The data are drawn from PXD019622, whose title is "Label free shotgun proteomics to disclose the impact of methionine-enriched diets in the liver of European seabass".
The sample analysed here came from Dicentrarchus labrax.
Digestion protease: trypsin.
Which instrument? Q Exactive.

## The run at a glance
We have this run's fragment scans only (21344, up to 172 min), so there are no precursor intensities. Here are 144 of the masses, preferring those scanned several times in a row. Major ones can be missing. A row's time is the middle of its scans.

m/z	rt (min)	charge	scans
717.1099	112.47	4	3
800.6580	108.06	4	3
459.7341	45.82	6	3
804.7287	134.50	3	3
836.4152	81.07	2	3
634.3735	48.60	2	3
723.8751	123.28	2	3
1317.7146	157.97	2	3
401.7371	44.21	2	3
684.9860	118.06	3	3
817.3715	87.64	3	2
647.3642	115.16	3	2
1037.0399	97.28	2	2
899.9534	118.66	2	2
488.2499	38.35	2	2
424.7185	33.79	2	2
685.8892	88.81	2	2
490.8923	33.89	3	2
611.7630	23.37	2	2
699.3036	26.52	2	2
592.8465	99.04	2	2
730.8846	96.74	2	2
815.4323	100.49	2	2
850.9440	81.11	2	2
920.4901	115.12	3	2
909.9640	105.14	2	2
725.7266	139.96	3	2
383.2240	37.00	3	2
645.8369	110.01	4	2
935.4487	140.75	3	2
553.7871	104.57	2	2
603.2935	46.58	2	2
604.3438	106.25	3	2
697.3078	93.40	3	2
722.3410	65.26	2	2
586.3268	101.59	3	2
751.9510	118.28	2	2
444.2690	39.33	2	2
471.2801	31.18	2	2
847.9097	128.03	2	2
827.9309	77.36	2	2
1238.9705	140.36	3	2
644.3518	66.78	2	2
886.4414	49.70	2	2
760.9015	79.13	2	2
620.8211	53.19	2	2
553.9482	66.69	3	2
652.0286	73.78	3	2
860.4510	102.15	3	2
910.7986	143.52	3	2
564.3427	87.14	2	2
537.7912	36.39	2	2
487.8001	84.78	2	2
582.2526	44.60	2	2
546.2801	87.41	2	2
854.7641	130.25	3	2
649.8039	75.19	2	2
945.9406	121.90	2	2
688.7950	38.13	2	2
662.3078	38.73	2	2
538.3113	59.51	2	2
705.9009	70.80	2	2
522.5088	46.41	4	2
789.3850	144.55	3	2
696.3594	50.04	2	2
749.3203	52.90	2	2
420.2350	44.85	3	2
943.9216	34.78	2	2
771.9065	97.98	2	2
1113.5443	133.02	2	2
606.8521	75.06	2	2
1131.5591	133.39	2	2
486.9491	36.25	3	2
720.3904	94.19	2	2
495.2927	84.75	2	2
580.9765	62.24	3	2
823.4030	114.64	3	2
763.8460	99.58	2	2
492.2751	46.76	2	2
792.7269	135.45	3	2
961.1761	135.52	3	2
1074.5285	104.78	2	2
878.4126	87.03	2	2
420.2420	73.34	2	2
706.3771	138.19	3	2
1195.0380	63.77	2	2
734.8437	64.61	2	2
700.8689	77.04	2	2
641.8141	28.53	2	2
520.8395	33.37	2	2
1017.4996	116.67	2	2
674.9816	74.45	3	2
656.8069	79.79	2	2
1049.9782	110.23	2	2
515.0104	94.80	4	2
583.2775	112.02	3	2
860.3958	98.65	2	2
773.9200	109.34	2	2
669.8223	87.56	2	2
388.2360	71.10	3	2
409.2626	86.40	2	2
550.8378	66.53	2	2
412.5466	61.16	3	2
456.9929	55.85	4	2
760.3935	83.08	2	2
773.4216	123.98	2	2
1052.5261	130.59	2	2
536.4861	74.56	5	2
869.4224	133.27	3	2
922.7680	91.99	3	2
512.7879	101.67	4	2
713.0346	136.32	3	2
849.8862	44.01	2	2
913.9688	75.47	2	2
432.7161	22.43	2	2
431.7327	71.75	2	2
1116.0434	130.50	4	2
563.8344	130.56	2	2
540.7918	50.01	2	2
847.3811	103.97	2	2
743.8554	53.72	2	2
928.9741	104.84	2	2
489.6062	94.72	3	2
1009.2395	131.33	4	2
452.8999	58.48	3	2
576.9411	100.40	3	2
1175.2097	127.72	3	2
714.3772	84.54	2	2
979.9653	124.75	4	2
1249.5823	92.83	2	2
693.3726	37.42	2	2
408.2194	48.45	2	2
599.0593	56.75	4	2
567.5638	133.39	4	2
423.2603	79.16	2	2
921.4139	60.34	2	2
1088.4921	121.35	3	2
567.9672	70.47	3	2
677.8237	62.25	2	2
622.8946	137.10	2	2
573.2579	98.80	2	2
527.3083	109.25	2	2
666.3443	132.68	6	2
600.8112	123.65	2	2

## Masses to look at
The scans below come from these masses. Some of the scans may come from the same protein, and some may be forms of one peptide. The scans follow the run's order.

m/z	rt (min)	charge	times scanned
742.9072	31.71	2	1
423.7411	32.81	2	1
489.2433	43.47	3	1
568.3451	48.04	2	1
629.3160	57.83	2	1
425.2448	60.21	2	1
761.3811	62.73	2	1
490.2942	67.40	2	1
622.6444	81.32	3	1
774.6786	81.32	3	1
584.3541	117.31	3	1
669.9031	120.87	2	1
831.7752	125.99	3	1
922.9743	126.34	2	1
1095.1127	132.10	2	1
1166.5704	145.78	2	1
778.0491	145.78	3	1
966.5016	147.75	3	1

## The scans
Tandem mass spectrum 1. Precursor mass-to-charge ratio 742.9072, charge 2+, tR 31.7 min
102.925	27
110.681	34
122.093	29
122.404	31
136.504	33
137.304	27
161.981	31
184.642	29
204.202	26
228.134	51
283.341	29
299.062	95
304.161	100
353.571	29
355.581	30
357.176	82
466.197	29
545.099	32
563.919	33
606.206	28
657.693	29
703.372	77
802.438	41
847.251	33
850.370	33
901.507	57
What it could be:
1) VQEVQVVGVKDER, probability 0.99
Protein: Medium-chain acyl-CoA ligase ACSF2, mitochondrial (LOC127356503, A0A8C4HW17)
Assignments:
- y2 +ER, 304.161
- y6, 703.372
- y7 +V, 802.438
- y8 +V, 901.507
- b2 +VQ, 228.134
- b3 +E, 357.176

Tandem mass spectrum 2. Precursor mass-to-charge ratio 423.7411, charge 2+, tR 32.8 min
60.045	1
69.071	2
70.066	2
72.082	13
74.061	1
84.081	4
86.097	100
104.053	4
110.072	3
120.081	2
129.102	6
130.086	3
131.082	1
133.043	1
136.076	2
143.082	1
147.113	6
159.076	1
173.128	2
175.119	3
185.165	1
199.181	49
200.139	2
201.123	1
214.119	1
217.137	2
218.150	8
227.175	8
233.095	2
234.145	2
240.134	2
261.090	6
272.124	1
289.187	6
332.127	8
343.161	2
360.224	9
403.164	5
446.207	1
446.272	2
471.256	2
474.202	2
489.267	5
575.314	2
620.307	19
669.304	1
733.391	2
What it could be:
1) LIMEAAAK, probability 0.99
Protein: Aldehyde dehydrogenase (aldh3a2b, A0A8C4D9G3)
Assignments:
- y1 +K, 147.113
- y2 +A, 218.150
- y3 +A, 289.187
- y4 +A, 360.224
- y5 +E, 489.267
- y6 +M, 620.307
- y7 +I, 733.391
- b2 +LI, 227.175
- y1-H2O, 129.102
- y1-NH3, 130.086
- y2-H2O, 200.139
- y2-NH3, 201.123
- y5-H2O, 471.256
- a2, 199.181
- int(AA), 143.082
- int(AAA), 214.119
- int(ME-CO), 233.095
- int(ME), 261.090
- int(EAA), 272.124
- int(MEA), 332.127
- int(EAAA), 343.161
- int(MEAA), 403.164
- imm. K-NH3, 84.081
- imm. L/I, 86.097
- imm. M, 104.053

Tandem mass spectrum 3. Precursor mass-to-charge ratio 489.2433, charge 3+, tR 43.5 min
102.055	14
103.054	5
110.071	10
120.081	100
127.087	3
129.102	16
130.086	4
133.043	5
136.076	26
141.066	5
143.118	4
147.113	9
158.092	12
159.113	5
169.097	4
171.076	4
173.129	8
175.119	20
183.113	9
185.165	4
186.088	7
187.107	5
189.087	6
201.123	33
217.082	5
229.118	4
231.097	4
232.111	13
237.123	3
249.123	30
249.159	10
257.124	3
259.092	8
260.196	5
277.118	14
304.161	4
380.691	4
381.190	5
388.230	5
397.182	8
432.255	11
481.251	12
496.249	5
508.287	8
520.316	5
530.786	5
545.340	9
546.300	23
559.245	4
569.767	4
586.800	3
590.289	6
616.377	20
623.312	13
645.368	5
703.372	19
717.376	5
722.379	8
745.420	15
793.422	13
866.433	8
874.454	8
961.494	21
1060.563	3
What it could be:
1) FEEVSEEALKER, probability 0.99
Protein: Small ribosomal subunit protein mS39 (ptcd3, A0A8C4GR04)
Assignments:
- y1 +R, 175.119
- y2 +E, 304.161
- y3 +K, 432.255
- y4 +L, 545.340
- y5 +A, 616.377
- y6 +E, 745.420
- y7 +E, 874.454
- y8 +S, 961.494
- y8²⁺, 481.251
- y9 +V, 1060.563
- y9²⁺, 530.786
- b2 +FE, 277.118
- y1-NH3, 158.092
- a2, 249.123
- int(VS-CO), 159.113
- int(VS-H2O), 169.097
- int(VS), 187.107
- int(SE-CO), 189.087
- int(EV-CO), 201.123
- int(SE), 217.082
- int(EV), 229.118
- int(EE-CO), 231.097
- int(EE), 259.092
- imm. E, 102.055
- imm. F, 120.081

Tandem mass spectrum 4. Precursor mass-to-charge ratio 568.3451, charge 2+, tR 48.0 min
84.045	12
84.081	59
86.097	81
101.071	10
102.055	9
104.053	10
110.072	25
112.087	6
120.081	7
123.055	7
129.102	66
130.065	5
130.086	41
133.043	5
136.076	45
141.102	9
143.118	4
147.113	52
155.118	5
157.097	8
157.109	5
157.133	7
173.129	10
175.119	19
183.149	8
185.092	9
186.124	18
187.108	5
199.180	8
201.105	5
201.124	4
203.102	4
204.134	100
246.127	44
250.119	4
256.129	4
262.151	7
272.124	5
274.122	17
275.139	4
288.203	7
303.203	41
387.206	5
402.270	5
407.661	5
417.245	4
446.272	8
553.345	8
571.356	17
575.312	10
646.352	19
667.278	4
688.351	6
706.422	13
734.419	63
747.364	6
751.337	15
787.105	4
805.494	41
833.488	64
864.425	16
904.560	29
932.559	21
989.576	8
What it could be:
1) RITISYVVGK, probability 0.99
Protein: Alpha-2-macroglobulin (LOC127362165, A0A8P4G730)
Assignments:
- y1 +K, 147.113
- y2 +G, 204.134
- y3 +V, 303.203
- y4 +V, 402.270
- b5, 571.356
- b6 +Y, 734.419
- b7 +V, 833.488
- b7²⁺, 417.245
- b8 +V, 932.559
- b9 +G, 989.576
- y1-H2O, 129.102
- y1-NH3, 130.086
- y2-H2O, 186.124
- y2-NH3, 187.108
- b5-H2O, 553.345
- a6, 706.422
- a7, 805.494
- a8, 904.560
- int(VG), 157.097
- int(IS-CO), 173.129
- int(IS), 201.124
- imm. K-NH3, 84.081
- imm. L/I, 86.097
- imm. R-NH3, 112.087
- imm. Y, 136.076

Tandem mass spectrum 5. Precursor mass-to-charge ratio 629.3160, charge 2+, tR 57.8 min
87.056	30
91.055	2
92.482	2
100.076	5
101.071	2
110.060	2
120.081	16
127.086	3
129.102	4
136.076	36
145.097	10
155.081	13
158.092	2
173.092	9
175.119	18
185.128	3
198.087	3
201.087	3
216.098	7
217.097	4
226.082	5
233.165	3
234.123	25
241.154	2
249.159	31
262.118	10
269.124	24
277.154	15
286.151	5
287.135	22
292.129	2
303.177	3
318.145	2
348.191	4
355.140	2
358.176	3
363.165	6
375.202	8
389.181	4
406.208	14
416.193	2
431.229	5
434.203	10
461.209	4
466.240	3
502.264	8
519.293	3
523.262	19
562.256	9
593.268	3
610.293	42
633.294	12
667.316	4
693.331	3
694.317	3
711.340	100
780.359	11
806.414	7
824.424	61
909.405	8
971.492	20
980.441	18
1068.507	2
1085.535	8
What it could be:
1) ATNFLTSGYQR, probability 0.99
Protein: Alpha-2-macroglobulin (LOC127362165, A0A8P4G730)
Assignments:
- y1 +R, 175.119
- y2 +Q, 303.177
- y3 +Y, 466.240
- y4 +G, 523.262
- y5 +S, 610.293
- y6 +T, 711.340
- y7 +L, 824.424
- y8 +F, 971.492
- y9 +N, 1085.535
- b2 +AT, 173.092
- b3 +N, 287.135
- b4 +F, 434.203
- y1-NH3, 158.092
- y2-NH3, 286.151
- y5-NH3, 593.268
- y6-H2O, 693.331
- y6-NH3, 694.317
- y7-H2O, 806.414
- y9-NH3, 1068.507
- b2-H2O, 155.081
- b3-H2O, 269.124
- b4-H2O, 416.193
- a2, 145.097
- a4, 406.208
- int(TN-H2O), 198.087
- int(TN), 216.098
- int(NF-CO), 234.123
- int(NF), 262.118
- int(YQ), 292.129
- int(TNF), 363.165
- int(NFL), 375.202
- imm. N, 87.056
- imm. Q, 101.071
- imm. F, 120.081
- imm. Y, 136.076

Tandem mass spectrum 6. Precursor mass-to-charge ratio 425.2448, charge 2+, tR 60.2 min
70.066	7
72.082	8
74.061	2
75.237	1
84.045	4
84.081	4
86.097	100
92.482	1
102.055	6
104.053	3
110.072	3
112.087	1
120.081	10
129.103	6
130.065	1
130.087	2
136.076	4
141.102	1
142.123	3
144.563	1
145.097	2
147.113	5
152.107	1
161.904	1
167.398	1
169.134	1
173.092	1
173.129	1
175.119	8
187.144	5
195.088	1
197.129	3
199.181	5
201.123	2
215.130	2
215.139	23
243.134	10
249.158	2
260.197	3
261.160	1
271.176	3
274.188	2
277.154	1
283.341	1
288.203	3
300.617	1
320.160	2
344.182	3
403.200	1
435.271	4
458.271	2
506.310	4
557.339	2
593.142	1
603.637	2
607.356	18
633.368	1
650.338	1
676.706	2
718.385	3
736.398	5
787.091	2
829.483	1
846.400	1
What it could be:
1) LETAFLR, probability 0.99
Protein: glutathione transferase (A0A8C4FF60)
Assignments:
- y1 +R, 175.119
- y2 +L, 288.203
- y3 +F, 435.271
- y4 +A, 506.310
- y5 +T, 607.356
- y6 +E, 736.398
- b2 +LE, 243.134
- b3 +T, 344.182
- y2-NH3, 271.176
- y6-H2O, 718.385
- a2, 215.139
- int(TA-CO), 145.097
- int(TA), 173.092
- int(FL), 261.160
- int(TAF), 320.160
- imm. T, 74.061
- imm. E-H2O, 84.045
- imm. L/I, 86.097
- imm. E, 102.055
- imm. R-NH3, 112.087
- imm. F, 120.081

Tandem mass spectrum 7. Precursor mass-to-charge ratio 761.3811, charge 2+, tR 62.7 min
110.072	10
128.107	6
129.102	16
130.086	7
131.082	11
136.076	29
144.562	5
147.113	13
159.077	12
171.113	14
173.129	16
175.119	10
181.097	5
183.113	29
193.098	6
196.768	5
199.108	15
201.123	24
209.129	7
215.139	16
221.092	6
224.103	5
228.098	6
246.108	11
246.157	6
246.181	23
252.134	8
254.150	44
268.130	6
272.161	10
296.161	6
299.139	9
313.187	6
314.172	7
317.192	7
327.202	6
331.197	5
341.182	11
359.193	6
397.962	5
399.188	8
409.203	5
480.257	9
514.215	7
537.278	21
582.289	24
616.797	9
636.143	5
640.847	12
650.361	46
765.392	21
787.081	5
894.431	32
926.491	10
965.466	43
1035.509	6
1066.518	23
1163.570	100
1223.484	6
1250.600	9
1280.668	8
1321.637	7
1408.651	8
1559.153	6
What it could be:
1) LSASPTAEDLGYAAR, probability 0.99
Protein: Alpha-2-macroglobulin (LOC127362165, A0A8P4G730)
Assignments:
- y1 +R, 175.119
- y2 +A, 246.157
- y3 +A, 317.192
- y4 +Y, 480.257
- y5 +G, 537.278
- y6 +L, 650.361
- y7 +D, 765.392
- y8 +E, 894.431
- y9 +A, 965.466
- y10 +T, 1066.518
- y11 +P, 1163.570
- y11²⁺, 582.289
- y12 +S, 1250.600
- y13 +A, 1321.637
- b2 +LS, 201.123
- b3 +A, 272.161
- b4 +S, 359.193
- y12-H2O²⁺, 616.797
- b2-H2O, 183.113
- b3-H2O, 254.150
- b4-H2O, 341.182
- a2, 173.129
- a4, 331.197
- int(SA-CO), 131.082
- int(SA), 159.077
- int(LG), 171.113
- int(PT-H2O), 181.097
- int(GY-CO), 193.098
- int(PT), 199.108
- int(GY), 221.092
- int(SAS-H2O), 228.098
- int(SAS), 246.108
- int(PTAE), 399.188
- int(PTAED), 514.215
- imm. Y, 136.076

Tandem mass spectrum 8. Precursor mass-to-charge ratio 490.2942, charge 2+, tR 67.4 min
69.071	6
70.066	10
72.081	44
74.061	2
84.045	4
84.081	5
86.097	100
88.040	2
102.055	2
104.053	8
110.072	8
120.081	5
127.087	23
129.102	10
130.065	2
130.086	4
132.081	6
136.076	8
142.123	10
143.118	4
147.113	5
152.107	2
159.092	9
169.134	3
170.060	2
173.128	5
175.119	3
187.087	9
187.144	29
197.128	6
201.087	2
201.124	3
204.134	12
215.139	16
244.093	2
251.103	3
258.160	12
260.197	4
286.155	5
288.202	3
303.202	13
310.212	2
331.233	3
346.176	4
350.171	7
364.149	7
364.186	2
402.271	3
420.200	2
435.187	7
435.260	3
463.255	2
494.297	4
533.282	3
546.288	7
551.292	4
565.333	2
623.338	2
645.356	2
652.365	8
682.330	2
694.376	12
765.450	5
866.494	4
Relative to scan 4, the neutral mass is about 156.10 Da lighter. Recurring here: that scan's y1, y2, y3 and y4.
What it could be:
1) ITISYVVGK, probability 0.99
Protein: Alpha-2-macroglobulin (LOC127362165, A0A8P4G730)
Assignments:
- y1 +K, 147.113
- y2 +G, 204.134
- y3 +V, 303.202
- y4 +V, 402.271
- y5 +Y, 565.333
- y6 +S, 652.365
- y7 +I, 765.450
- y8 +T, 866.494
- b2 +IT, 215.139
- y1-H2O, 129.102
- y1-NH3, 130.086
- b2-H2O, 197.128
- b3-H2O, 310.212
- a2, 187.144
- int(IS-CO), 173.128
- int(IS), 201.124
- int(SY), 251.103
- int(ISY-H2O), 346.176
- int(SYV), 350.171
- int(ISY), 364.186
- int(ISYV), 463.255
- imm. V, 72.081
- imm. T, 74.061
- imm. K-NH3, 84.081
- imm. L/I, 86.097
- imm. Y, 136.076

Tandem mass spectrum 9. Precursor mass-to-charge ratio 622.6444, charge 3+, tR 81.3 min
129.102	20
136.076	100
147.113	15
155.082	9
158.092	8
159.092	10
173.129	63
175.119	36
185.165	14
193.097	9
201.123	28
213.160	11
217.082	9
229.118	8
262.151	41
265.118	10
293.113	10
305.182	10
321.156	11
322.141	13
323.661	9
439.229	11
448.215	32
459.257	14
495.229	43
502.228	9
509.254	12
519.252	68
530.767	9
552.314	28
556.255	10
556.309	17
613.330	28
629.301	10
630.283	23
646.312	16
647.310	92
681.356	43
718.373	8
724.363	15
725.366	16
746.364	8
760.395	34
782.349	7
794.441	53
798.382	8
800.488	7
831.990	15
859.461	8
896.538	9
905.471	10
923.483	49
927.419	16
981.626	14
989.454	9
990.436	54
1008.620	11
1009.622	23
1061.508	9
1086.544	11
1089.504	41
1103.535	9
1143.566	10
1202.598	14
What it could be:
1) QPGMLHVEDVIQAGESR, probability 0.99
Protein: Medium-chain acyl-CoA ligase ACSF2, mitochondrial (LOC127356503, A0A8C4HW17)
Assignments:
- y1 +R, 175.119
- y2 +S, 262.151
- y4 +GE, 448.215
- y5 +A, 519.252
- y6 +Q, 647.310
- y7 +I, 760.395
- y8 +V, 859.461
- y10 +ED, 1103.535
- y11 +V, 1202.598
- y1-NH3, 158.092
- y5-NH3, 502.228
- y6-H2O, 629.301
- y6-NH3, 630.283
- b5-H2O, 509.254
- b6-H2O, 646.312
- b6-H2O²⁺, 323.661
- b7-NH3, 746.364
- b9-H2O, 989.454
- b9-NH3, 990.436
- b9-H2O²⁺, 495.229
- b10-NH3, 1089.504
- int(PG), 155.082
- int(VI-CO), 185.165
- int(VI), 213.160
- int(ES), 217.082
- int(VE), 229.118
Probable co-eluting peptide: TVLQRPLSLIQGPPGTGK (3+), giving y1 147.113, b2 201.123, y3 305.182, y5 459.257, y6 556.309, y7 613.330, b9 1008.620

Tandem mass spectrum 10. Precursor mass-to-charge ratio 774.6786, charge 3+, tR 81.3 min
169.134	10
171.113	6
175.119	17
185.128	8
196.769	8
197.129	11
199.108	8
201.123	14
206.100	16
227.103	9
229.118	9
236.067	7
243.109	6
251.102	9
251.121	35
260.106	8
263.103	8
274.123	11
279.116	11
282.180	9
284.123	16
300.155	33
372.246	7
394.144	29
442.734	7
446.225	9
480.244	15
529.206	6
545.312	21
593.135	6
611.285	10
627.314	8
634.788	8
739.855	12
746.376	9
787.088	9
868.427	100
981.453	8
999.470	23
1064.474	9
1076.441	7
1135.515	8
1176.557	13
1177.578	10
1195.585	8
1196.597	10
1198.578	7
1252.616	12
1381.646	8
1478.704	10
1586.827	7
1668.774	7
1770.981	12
What it could be:
1) MFDYTDAPEGPVMPGSHSVER, probability 0.99
Protein: MIF4G domain-containing protein (LOC127374963, A0A8C4EF64)
Assignments:
- y1 +R, 175.119
- y5, 627.314
- y8 +PGS, 868.427
- y9 +M, 999.470
- y11 +PV, 1195.585
- y12 +G, 1252.616
- y13 +E, 1381.646
- y14 +P, 1478.704
- y14²⁺, 739.855
- b2 +MF, 279.116
- b3 +D, 394.144
- y9-H2O, 981.453
- y11-H2O, 1177.578
- a2, 251.121
- int(PV-CO), 169.134
- int(PV), 197.129
- int(PE-CO), 199.108
- int(VE-CO), 201.123
- int(PE), 227.103
- int(VE), 229.118
- int(FD), 263.103
- int(DAP), 284.123
- int(PEGPV), 480.244
- int(PEGPVM), 611.285
- y11 M+1, 1196.597

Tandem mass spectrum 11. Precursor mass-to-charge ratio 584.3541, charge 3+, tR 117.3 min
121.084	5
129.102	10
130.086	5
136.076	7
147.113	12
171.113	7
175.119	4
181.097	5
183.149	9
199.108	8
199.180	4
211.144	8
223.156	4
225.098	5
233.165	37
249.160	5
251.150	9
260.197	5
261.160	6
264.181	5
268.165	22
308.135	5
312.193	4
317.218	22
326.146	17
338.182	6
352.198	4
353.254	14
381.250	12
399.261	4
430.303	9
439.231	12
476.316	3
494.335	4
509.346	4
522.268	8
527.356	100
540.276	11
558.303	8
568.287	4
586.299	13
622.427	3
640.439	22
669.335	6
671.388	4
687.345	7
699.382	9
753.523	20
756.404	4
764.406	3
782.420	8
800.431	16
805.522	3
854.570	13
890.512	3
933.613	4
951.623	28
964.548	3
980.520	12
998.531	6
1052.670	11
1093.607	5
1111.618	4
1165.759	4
What it could be:
1) LFTSHLTPTLLPLGLK, probability 0.99
Protein: a variant or close relative of Sulfotransferase (sult3st1, A0A8C4E6I1)
Assignments:
- y1 +K, 147.113
- y2 +L, 260.197
- y3 +G, 317.218
- y4 +L, 430.303
- y5 +P, 527.356
- y5²⁺, 264.181
- y6 +L, 640.439
- y7 +L, 753.523
- y8 +T, 854.570
- y9 +P, 951.623
- y9²⁺, 476.316
- y10 +T, 1052.670
- y11 +L, 1165.759
- b2 +LF, 261.160
- b5 +TSH, 586.299
- b6 +L, 699.382
- b7 +T, 800.431
- b9 +PT, 998.531
- b10 +L, 1111.618
- y1-H2O, 129.102
- y1-NH3, 130.086
- y9-H2O, 933.613
- b5-H2O, 568.287
- b7-H2O, 782.420
- b9-H2O, 980.520
- b10-H2O, 1093.607
- a2, 233.165
- a5, 558.303
- a6, 671.388
- int(LG), 171.113
- int(TP-H2O), 181.097
- int(LP-CO), 183.149
- int(TP), 199.108
- int(LP), 211.144
- int(HL-CO), 223.156
- int(SH), 225.098
- int(HL), 251.150
- int(PLG), 268.165
- int(TSH-H2O), 308.135
- int(LTP), 312.193
- int(TSH), 326.146
- int(SHL), 338.182
- int(HLT), 352.198
- int(LPLG), 381.250
- int(TSHL), 439.231

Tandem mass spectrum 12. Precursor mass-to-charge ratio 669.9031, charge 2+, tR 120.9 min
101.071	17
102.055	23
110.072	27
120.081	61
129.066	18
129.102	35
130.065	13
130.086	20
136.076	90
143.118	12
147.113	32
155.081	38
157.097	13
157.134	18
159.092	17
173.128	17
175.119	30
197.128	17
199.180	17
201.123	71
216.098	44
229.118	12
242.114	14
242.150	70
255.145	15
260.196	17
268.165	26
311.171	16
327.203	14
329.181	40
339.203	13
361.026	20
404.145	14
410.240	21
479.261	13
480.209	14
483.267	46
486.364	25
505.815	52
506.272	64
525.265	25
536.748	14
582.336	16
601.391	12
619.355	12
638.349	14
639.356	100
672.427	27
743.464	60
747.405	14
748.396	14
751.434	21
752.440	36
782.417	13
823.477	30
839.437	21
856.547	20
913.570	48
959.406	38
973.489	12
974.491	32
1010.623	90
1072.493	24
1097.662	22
What it could be:
1) GAISPGLAADLLLK, probability 0.99
Protein: Metabolism of cobalamin associated A (mmaa, A0A8P4GI71)
Assignments:
- y1 +K, 147.113
- y2 +L, 260.196
- y4 +LL, 486.364
- y5 +D, 601.391
- y6 +A, 672.427
- y7 +A, 743.464
- y8 +L, 856.547
- y9 +G, 913.570
- y10 +P, 1010.623
- y10²⁺, 505.815
- y11 +S, 1097.662
- b2 +GA, 129.066
- b3 +I, 242.150
- b4 +S, 329.181
- y1-H2O, 129.102
- y1-NH3, 130.086
- b4-H2O, 311.171
- a2, 101.071
- int(SPG), 242.114
- int(PGL), 268.165
- int(PGLA), 339.203
- int(PGLAA), 410.240
- int(PGLAAD), 525.265

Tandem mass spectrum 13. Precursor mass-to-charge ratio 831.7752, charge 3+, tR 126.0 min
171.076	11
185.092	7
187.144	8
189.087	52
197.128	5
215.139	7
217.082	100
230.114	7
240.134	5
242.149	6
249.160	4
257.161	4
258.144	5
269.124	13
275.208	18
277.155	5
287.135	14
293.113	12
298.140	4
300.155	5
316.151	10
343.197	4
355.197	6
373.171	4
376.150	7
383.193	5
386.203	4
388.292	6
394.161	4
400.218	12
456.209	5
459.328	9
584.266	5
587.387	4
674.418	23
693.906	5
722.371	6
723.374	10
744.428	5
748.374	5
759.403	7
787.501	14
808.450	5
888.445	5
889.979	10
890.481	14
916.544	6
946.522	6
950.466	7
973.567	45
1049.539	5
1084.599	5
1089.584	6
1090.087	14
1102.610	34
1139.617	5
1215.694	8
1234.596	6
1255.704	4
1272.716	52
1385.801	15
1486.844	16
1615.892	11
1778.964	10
What it could be:
1) SEVGTQLYETLGLEGEISQAIKK, probability 0.99
Protein: Aldehyde dehydrogenase (aldh3a2b, A0A8C4D9G3)
Assignments:
- y2 +KK, 275.208
- y3 +I, 388.292
- y4 +A, 459.328
- y5 +Q, 587.387
- y6 +S, 674.418
- y7 +I, 787.501
- y8 +E, 916.544
- y9 +G, 973.567
- y10 +E, 1102.610
- y11 +L, 1215.694
- y12 +G, 1272.716
- y13 +L, 1385.801
- y14 +T, 1486.844
- y15 +E, 1615.892
- y15²⁺, 808.450
- y16 +Y, 1778.964
- y16²⁺, 889.979
- y17²⁺ +L, 946.522
- y20²⁺ +GTQ, 1089.584
- b2 +SE, 217.082
- b3 +V, 316.151
- b4 +G, 373.171
- y10-H2O, 1084.599
- b3-H2O, 298.140
- b5-H2O, 456.209
- b6-H2O, 584.266
- a2, 189.087
- int(TL-CO), 187.144
- int(TL-H2O), 197.128
- int(TL), 215.139
- int(TQ), 230.114
- int(VGT-H2O), 240.134
- int(QL), 242.149
- int(LY-CO), 249.160
- int(VGT), 258.144
- int(GTQ-H2O), 269.124
- int(LY), 277.155
- int(GTQ), 287.135
- int(YE), 293.113
- int(GLE), 300.155
- int(TQL), 343.197
- int(YET-H2O), 376.150
- int(VGTQ), 386.203
- int(YET), 394.161
- int(GTQL), 400.218
- y16²⁺ M+1, 890.481
- y20²⁺ M+1, 1090.087

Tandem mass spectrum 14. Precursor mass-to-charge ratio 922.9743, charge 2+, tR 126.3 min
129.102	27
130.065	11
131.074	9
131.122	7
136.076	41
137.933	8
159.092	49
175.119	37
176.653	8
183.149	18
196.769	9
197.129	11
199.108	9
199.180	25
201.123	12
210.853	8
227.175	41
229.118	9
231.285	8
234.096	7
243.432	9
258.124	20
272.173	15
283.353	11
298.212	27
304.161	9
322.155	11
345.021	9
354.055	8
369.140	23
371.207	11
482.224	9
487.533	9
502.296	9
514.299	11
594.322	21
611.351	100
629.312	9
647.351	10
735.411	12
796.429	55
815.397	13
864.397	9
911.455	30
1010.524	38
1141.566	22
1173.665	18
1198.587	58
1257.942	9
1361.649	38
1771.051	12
What it could be:
1) LLAWYGMVDGQPPLER, probability 0.99
Protein: ubiquitinyl hydrolase 1 (usp11, A0A8C4IGT3)
Assignments:
- y1 +R, 175.119
- y2 +E, 304.161
- y4 +PL, 514.299
- y5 +P, 611.351
- y7 +GQ, 796.429
- y8 +D, 911.455
- y9 +V, 1010.524
- y10 +M, 1141.566
- y11 +G, 1198.587
- y12 +Y, 1361.649
- b2 +LL, 227.175
- b3 +A, 298.212
- b5 +WY, 647.351
- y5-NH3, 594.322
- a2, 199.180
- int(AW), 258.124
- int(LAW), 371.207
- imm. Y, 136.076
- imm. W, 159.092

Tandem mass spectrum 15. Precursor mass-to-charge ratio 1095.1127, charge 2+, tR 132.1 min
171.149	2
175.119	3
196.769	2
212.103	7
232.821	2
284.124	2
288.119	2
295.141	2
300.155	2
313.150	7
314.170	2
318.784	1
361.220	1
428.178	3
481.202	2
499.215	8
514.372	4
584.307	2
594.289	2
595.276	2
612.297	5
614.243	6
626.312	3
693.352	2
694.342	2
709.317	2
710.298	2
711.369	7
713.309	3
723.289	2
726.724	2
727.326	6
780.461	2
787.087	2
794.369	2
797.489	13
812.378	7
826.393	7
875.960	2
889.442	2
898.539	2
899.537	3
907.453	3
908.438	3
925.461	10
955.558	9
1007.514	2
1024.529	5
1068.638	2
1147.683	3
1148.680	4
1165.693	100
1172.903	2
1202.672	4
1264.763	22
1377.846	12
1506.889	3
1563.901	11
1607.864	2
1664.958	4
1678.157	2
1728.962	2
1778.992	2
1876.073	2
What it could be:
1) VVDPNTGEIVPLGTPGELLIR, probability 0.99
Protein: Medium-chain acyl-CoA ligase ACSF2, mitochondrial (LOC127356503, A0A8C4HW17)
Assignments:
- y1 +R, 175.119
- y4 +LLI, 514.372
- y7 +PGE, 797.489
- y8 +T, 898.539
- y9 +G, 955.558
- y10 +L, 1068.638
- y11 +P, 1165.693
- y12 +V, 1264.763
- y13 +I, 1377.846
- y14 +E, 1506.889
- y15 +G, 1563.901
- y16 +T, 1664.958
- y17 +N, 1778.992
- b3 +VVD, 314.170
- b6 +PNT, 626.312
- b8 +GE, 812.378
- b9 +I, 925.461
- b10 +V, 1024.529
- y7-NH3, 780.461
- y11-H2O, 1147.683
- b8-H2O, 794.369
- b9-H2O, 907.453
- b9-NH3, 908.438
- a2, 171.149
- int(PN), 212.103
- int(PGE), 284.124
- int(TGE), 288.119
- int(PNT-H2O), 295.141
- int(GEI), 300.155
- int(PNT), 313.150
- int(DPNT), 428.178
- int(PNTGE), 499.215
- int(PNTGEI), 612.297
- y11-H2O M+1, 1148.680

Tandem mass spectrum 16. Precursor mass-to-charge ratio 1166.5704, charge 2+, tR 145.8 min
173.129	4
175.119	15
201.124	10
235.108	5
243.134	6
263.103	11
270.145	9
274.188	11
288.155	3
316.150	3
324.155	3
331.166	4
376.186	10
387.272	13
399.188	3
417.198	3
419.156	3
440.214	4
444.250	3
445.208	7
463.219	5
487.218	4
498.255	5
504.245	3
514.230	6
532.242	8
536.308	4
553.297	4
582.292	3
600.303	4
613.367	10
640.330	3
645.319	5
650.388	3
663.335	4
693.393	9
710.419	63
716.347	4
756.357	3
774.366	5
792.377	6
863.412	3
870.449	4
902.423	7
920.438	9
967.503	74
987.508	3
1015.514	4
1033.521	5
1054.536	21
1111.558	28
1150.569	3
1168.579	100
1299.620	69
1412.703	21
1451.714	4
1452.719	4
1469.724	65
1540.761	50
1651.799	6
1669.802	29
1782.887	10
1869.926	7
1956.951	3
What it could be:
1) FDLSSLEAGLMGGSPC(cam)PPEIVR, probability 0.99
Protein: Medium-chain acyl-CoA ligase ACSF2, mitochondrial (LOC127356503, A0A8C4HW17)
Assignments:
- y1 +R, 175.119
- y2 +V, 274.188
- y3 +I, 387.272
- y5 +PE, 613.367
- y6 +P, 710.419
- y7 +C(cam), 870.449
- y8 +P, 967.503
- y9 +S, 1054.536
- y10 +G, 1111.558
- y11 +G, 1168.579
- y12 +M, 1299.620
- y13 +L, 1412.703
- y14 +G, 1469.724
- y15 +A, 1540.761
- y16 +E, 1669.802
- y17 +L, 1782.887
- y18 +S, 1869.926
- y19 +S, 1956.951
- b2 +FD, 263.103
- b3 +L, 376.186
- b4 +S, 463.219
- b6 +SL, 663.335
- b7 +E, 792.377
- b8 +A, 863.412
- b9 +G, 920.438
- b10 +L, 1033.521
- y6-NH3, 693.393
- y11-H2O, 1150.569
- y14-H2O, 1451.714
- y16-H2O, 1651.799
- b4-H2O, 445.208
- b5-H2O, 532.242
- b6-H2O, 645.319
- b7-H2O, 774.366
- b9-H2O, 902.423
- b10-H2O, 1015.514
- a2, 235.108
- int(LS-CO), 173.129
- int(LS), 201.124
- int(LE), 243.134
- int(LSS-H2O), 270.145
- int(LSS), 288.155
- int(DLS), 316.150
- int(PPE), 324.155
- int(SSLE), 417.198
- int(PPEIV), 536.308
- y14-H2O M+1, 1452.719

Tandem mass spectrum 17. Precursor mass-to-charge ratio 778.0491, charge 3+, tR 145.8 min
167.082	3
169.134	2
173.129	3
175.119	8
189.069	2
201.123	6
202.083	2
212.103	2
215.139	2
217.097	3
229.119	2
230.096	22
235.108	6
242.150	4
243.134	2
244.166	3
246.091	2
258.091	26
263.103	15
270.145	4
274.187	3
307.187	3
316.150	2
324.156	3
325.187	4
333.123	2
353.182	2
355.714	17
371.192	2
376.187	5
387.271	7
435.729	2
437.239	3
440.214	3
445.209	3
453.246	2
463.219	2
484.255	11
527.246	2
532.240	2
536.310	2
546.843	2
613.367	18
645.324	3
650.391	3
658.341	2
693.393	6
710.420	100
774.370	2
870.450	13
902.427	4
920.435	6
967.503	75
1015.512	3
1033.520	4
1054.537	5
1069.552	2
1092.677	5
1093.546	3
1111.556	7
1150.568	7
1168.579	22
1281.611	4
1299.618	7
The same neutral mass as scan 16, at another charge and at about the same time. Recurring here: scan 16's y5, y6, y7, y8, y9, y10, y11 and y12.
What it could be:
1) FDLSSLEAGLMGGSPC(cam)PPEIVR, probability 0.99
Protein: Medium-chain acyl-CoA ligase ACSF2, mitochondrial (LOC127356503, A0A8C4HW17)
Assignments:
- y1 +R, 175.119
- y2 +V, 274.187
- y3 +I, 387.271
- y5 +PE, 613.367
- y5²⁺, 307.187
- y6 +P, 710.420
- y6²⁺, 355.714
- y7 +C(cam), 870.450
- y7²⁺, 435.729
- y8 +P, 967.503
- y8²⁺, 484.255
- y9 +S, 1054.537
- y10 +G, 1111.556
- y11 +G, 1168.579
- y12 +M, 1299.618
- b2 +FD, 263.103
- b3 +L, 376.187
- b4 +S, 463.219
- b9, 920.435
- b10 +L, 1033.520
- y6-NH3, 693.393
- y10-H2O, 1093.546
- y11-H2O, 1150.568
- y12-H2O, 1281.611
- b4-H2O, 445.209
- b5-H2O, 532.240
- b6-H2O, 645.324
- b7-H2O, 774.370
- b9-H2O, 902.427
- b10-H2O, 1015.512
- a2, 235.108
- int(LS-CO), 173.129
- int(MG), 189.069
- int(LS), 201.123
- int(GGS), 202.083
- int(LE-CO), 215.139
- int(DL), 229.119
- int(PC(cam)-CO), 230.096
- int(AGL), 242.150
- int(LE), 243.134
- int(MGG), 246.091
- int(PC(cam)), 258.091
- int(DLS), 316.150
- int(PPE), 324.156
- int(MGGS), 333.123
- int(LEAG), 371.192
- int(PPEI), 437.239
- int(PPEIV), 536.310

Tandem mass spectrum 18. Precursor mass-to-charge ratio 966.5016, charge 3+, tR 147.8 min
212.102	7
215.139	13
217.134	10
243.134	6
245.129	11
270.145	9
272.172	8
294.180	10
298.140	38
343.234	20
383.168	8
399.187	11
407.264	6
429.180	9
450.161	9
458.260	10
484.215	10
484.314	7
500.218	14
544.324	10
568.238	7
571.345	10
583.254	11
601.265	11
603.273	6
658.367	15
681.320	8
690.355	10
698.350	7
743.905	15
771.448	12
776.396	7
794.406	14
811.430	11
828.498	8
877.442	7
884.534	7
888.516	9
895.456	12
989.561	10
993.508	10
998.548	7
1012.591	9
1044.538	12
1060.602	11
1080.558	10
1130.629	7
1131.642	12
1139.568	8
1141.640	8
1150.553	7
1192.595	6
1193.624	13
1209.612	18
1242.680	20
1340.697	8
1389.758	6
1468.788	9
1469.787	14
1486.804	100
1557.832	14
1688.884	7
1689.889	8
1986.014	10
What it could be:
1) GPNNTTLITPAEMAPFTEQLLNHLFK, probability 0.99
Protein: Exportin-2 (A0A8C4HZ24)
Assignments:
- y2 +FK, 294.180
- y3 +L, 407.264
- y4 +H, 544.324
- y5 +N, 658.367
- y6 +L, 771.448
- y7 +L, 884.534
- y8 +Q, 1012.591
- y9 +E, 1141.640
- y10 +T, 1242.680
- y11 +F, 1389.758
- y12 +P, 1486.804
- y12²⁺, 743.905
- y13 +A, 1557.832
- y14 +M, 1688.884
- y17 +PAE, 1986.014
- y17²⁺, 993.508
- b4, 383.168
- b5 +T, 484.215
- b7 +TL, 698.350
- b8 +I, 811.430
- b11 +TPA, 1080.558
- b12 +E, 1209.612
- y12-H2O, 1468.788
- y12-NH3, 1469.787
- b6-NH3, 568.238
- b7-NH3, 681.320
- b8-NH3, 794.406
- b9-NH3, 895.456
- b12-NH3, 1192.595
- int(PN), 212.102
- int(TL), 215.139
- int(PF-CO), 217.134
- int(PF), 245.129
- int(TPA), 270.145
- int(PAE), 298.140
- int(TPAE), 399.187
- int(PAEM), 429.180
- int(PAEMA), 500.218
- int(PFTEQ), 603.273
- y14 M+1, 1689.889

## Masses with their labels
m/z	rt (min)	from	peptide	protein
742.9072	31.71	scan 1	VQEVQVVGVKDER	Medium-chain acyl-CoA ligase ACSF2, mitochondrial (A0A8C4HW17)
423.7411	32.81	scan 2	LIMEAAAK	aldh3a2b
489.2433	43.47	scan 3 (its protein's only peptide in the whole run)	FEEVSEEALKER	ptcd3 (rests on one peptide)
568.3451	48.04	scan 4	RITISYVVGK	Alpha-2-macroglobulin (A0A8P4G730)
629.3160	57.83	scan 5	ATNFLTSGYQR	Alpha-2-macroglobulin (A0A8P4G730)
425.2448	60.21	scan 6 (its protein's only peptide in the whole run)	LETAFLR	glutathione transferase (A0A8C4FF60) (rests on one peptide)
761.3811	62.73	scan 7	LSASPTAEDLGYAAR	Alpha-2-macroglobulin (A0A8P4G730)
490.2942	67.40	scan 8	ITISYVVGK	Alpha-2-macroglobulin (A0A8P4G730)
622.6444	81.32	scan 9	QPGMLHVEDVIQAGESR	Medium-chain acyl-CoA ligase ACSF2, mitochondrial (A0A8C4HW17)
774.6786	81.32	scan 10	MFDYTDAPEGPVMPGSHSVER	MIF4G domain-containing protein (A0A8C4EF64)
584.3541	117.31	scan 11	LFTSHLTPTLLPLGLK	a variant or close relative of sult3st1
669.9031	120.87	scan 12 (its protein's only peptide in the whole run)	GAISPGLAADLLLK	mmaa (rests on one peptide)
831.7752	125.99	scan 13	SEVGTQLYETLGLEGEISQAIKK	aldh3a2b
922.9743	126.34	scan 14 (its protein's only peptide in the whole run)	LLAWYGMVDGQPPLER	usp11 (rests on one peptide)
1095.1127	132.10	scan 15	VVDPNTGEIVPLGTPGELLIR	Medium-chain acyl-CoA ligase ACSF2, mitochondrial (A0A8C4HW17)
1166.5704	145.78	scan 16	FDLSSLEAGLMGGSPC(cam)PPEIVR	Medium-chain acyl-CoA ligase ACSF2, mitochondrial (A0A8C4HW17)
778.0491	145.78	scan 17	FDLSSLEAGLMGGSPC(cam)PPEIVR	Medium-chain acyl-CoA ligase ACSF2, mitochondrial (A0A8C4HW17)
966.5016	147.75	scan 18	GPNNTTLITPAEMAPFTEQLLNHLFK	Exportin-2 (A0A8C4HZ24)

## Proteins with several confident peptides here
- Scans 1, 9, 15, 16 and 17: 4 peptides of Medium-chain acyl-CoA ligase ACSF2, mitochondrial (LOC127356503, A0A8C4HW17). These scans cover residues 215-231, 361-382, 433-453 and 524-536 of its 604 residues.
- Scans 2 and 13: 2 peptides of Aldehyde dehydrogenase (aldh3a2b, A0A8C4D9G3). These scans cover residues 55-77 and 195-202 of its 508 residues.
- Scans 4, 5, 7 and 8: 4 peptides of Alpha-2-macroglobulin (LOC127362165, A0A8P4G730). These scans cover residues 348-357, 1018-1028 and 1211-1225 of its 1460 residues.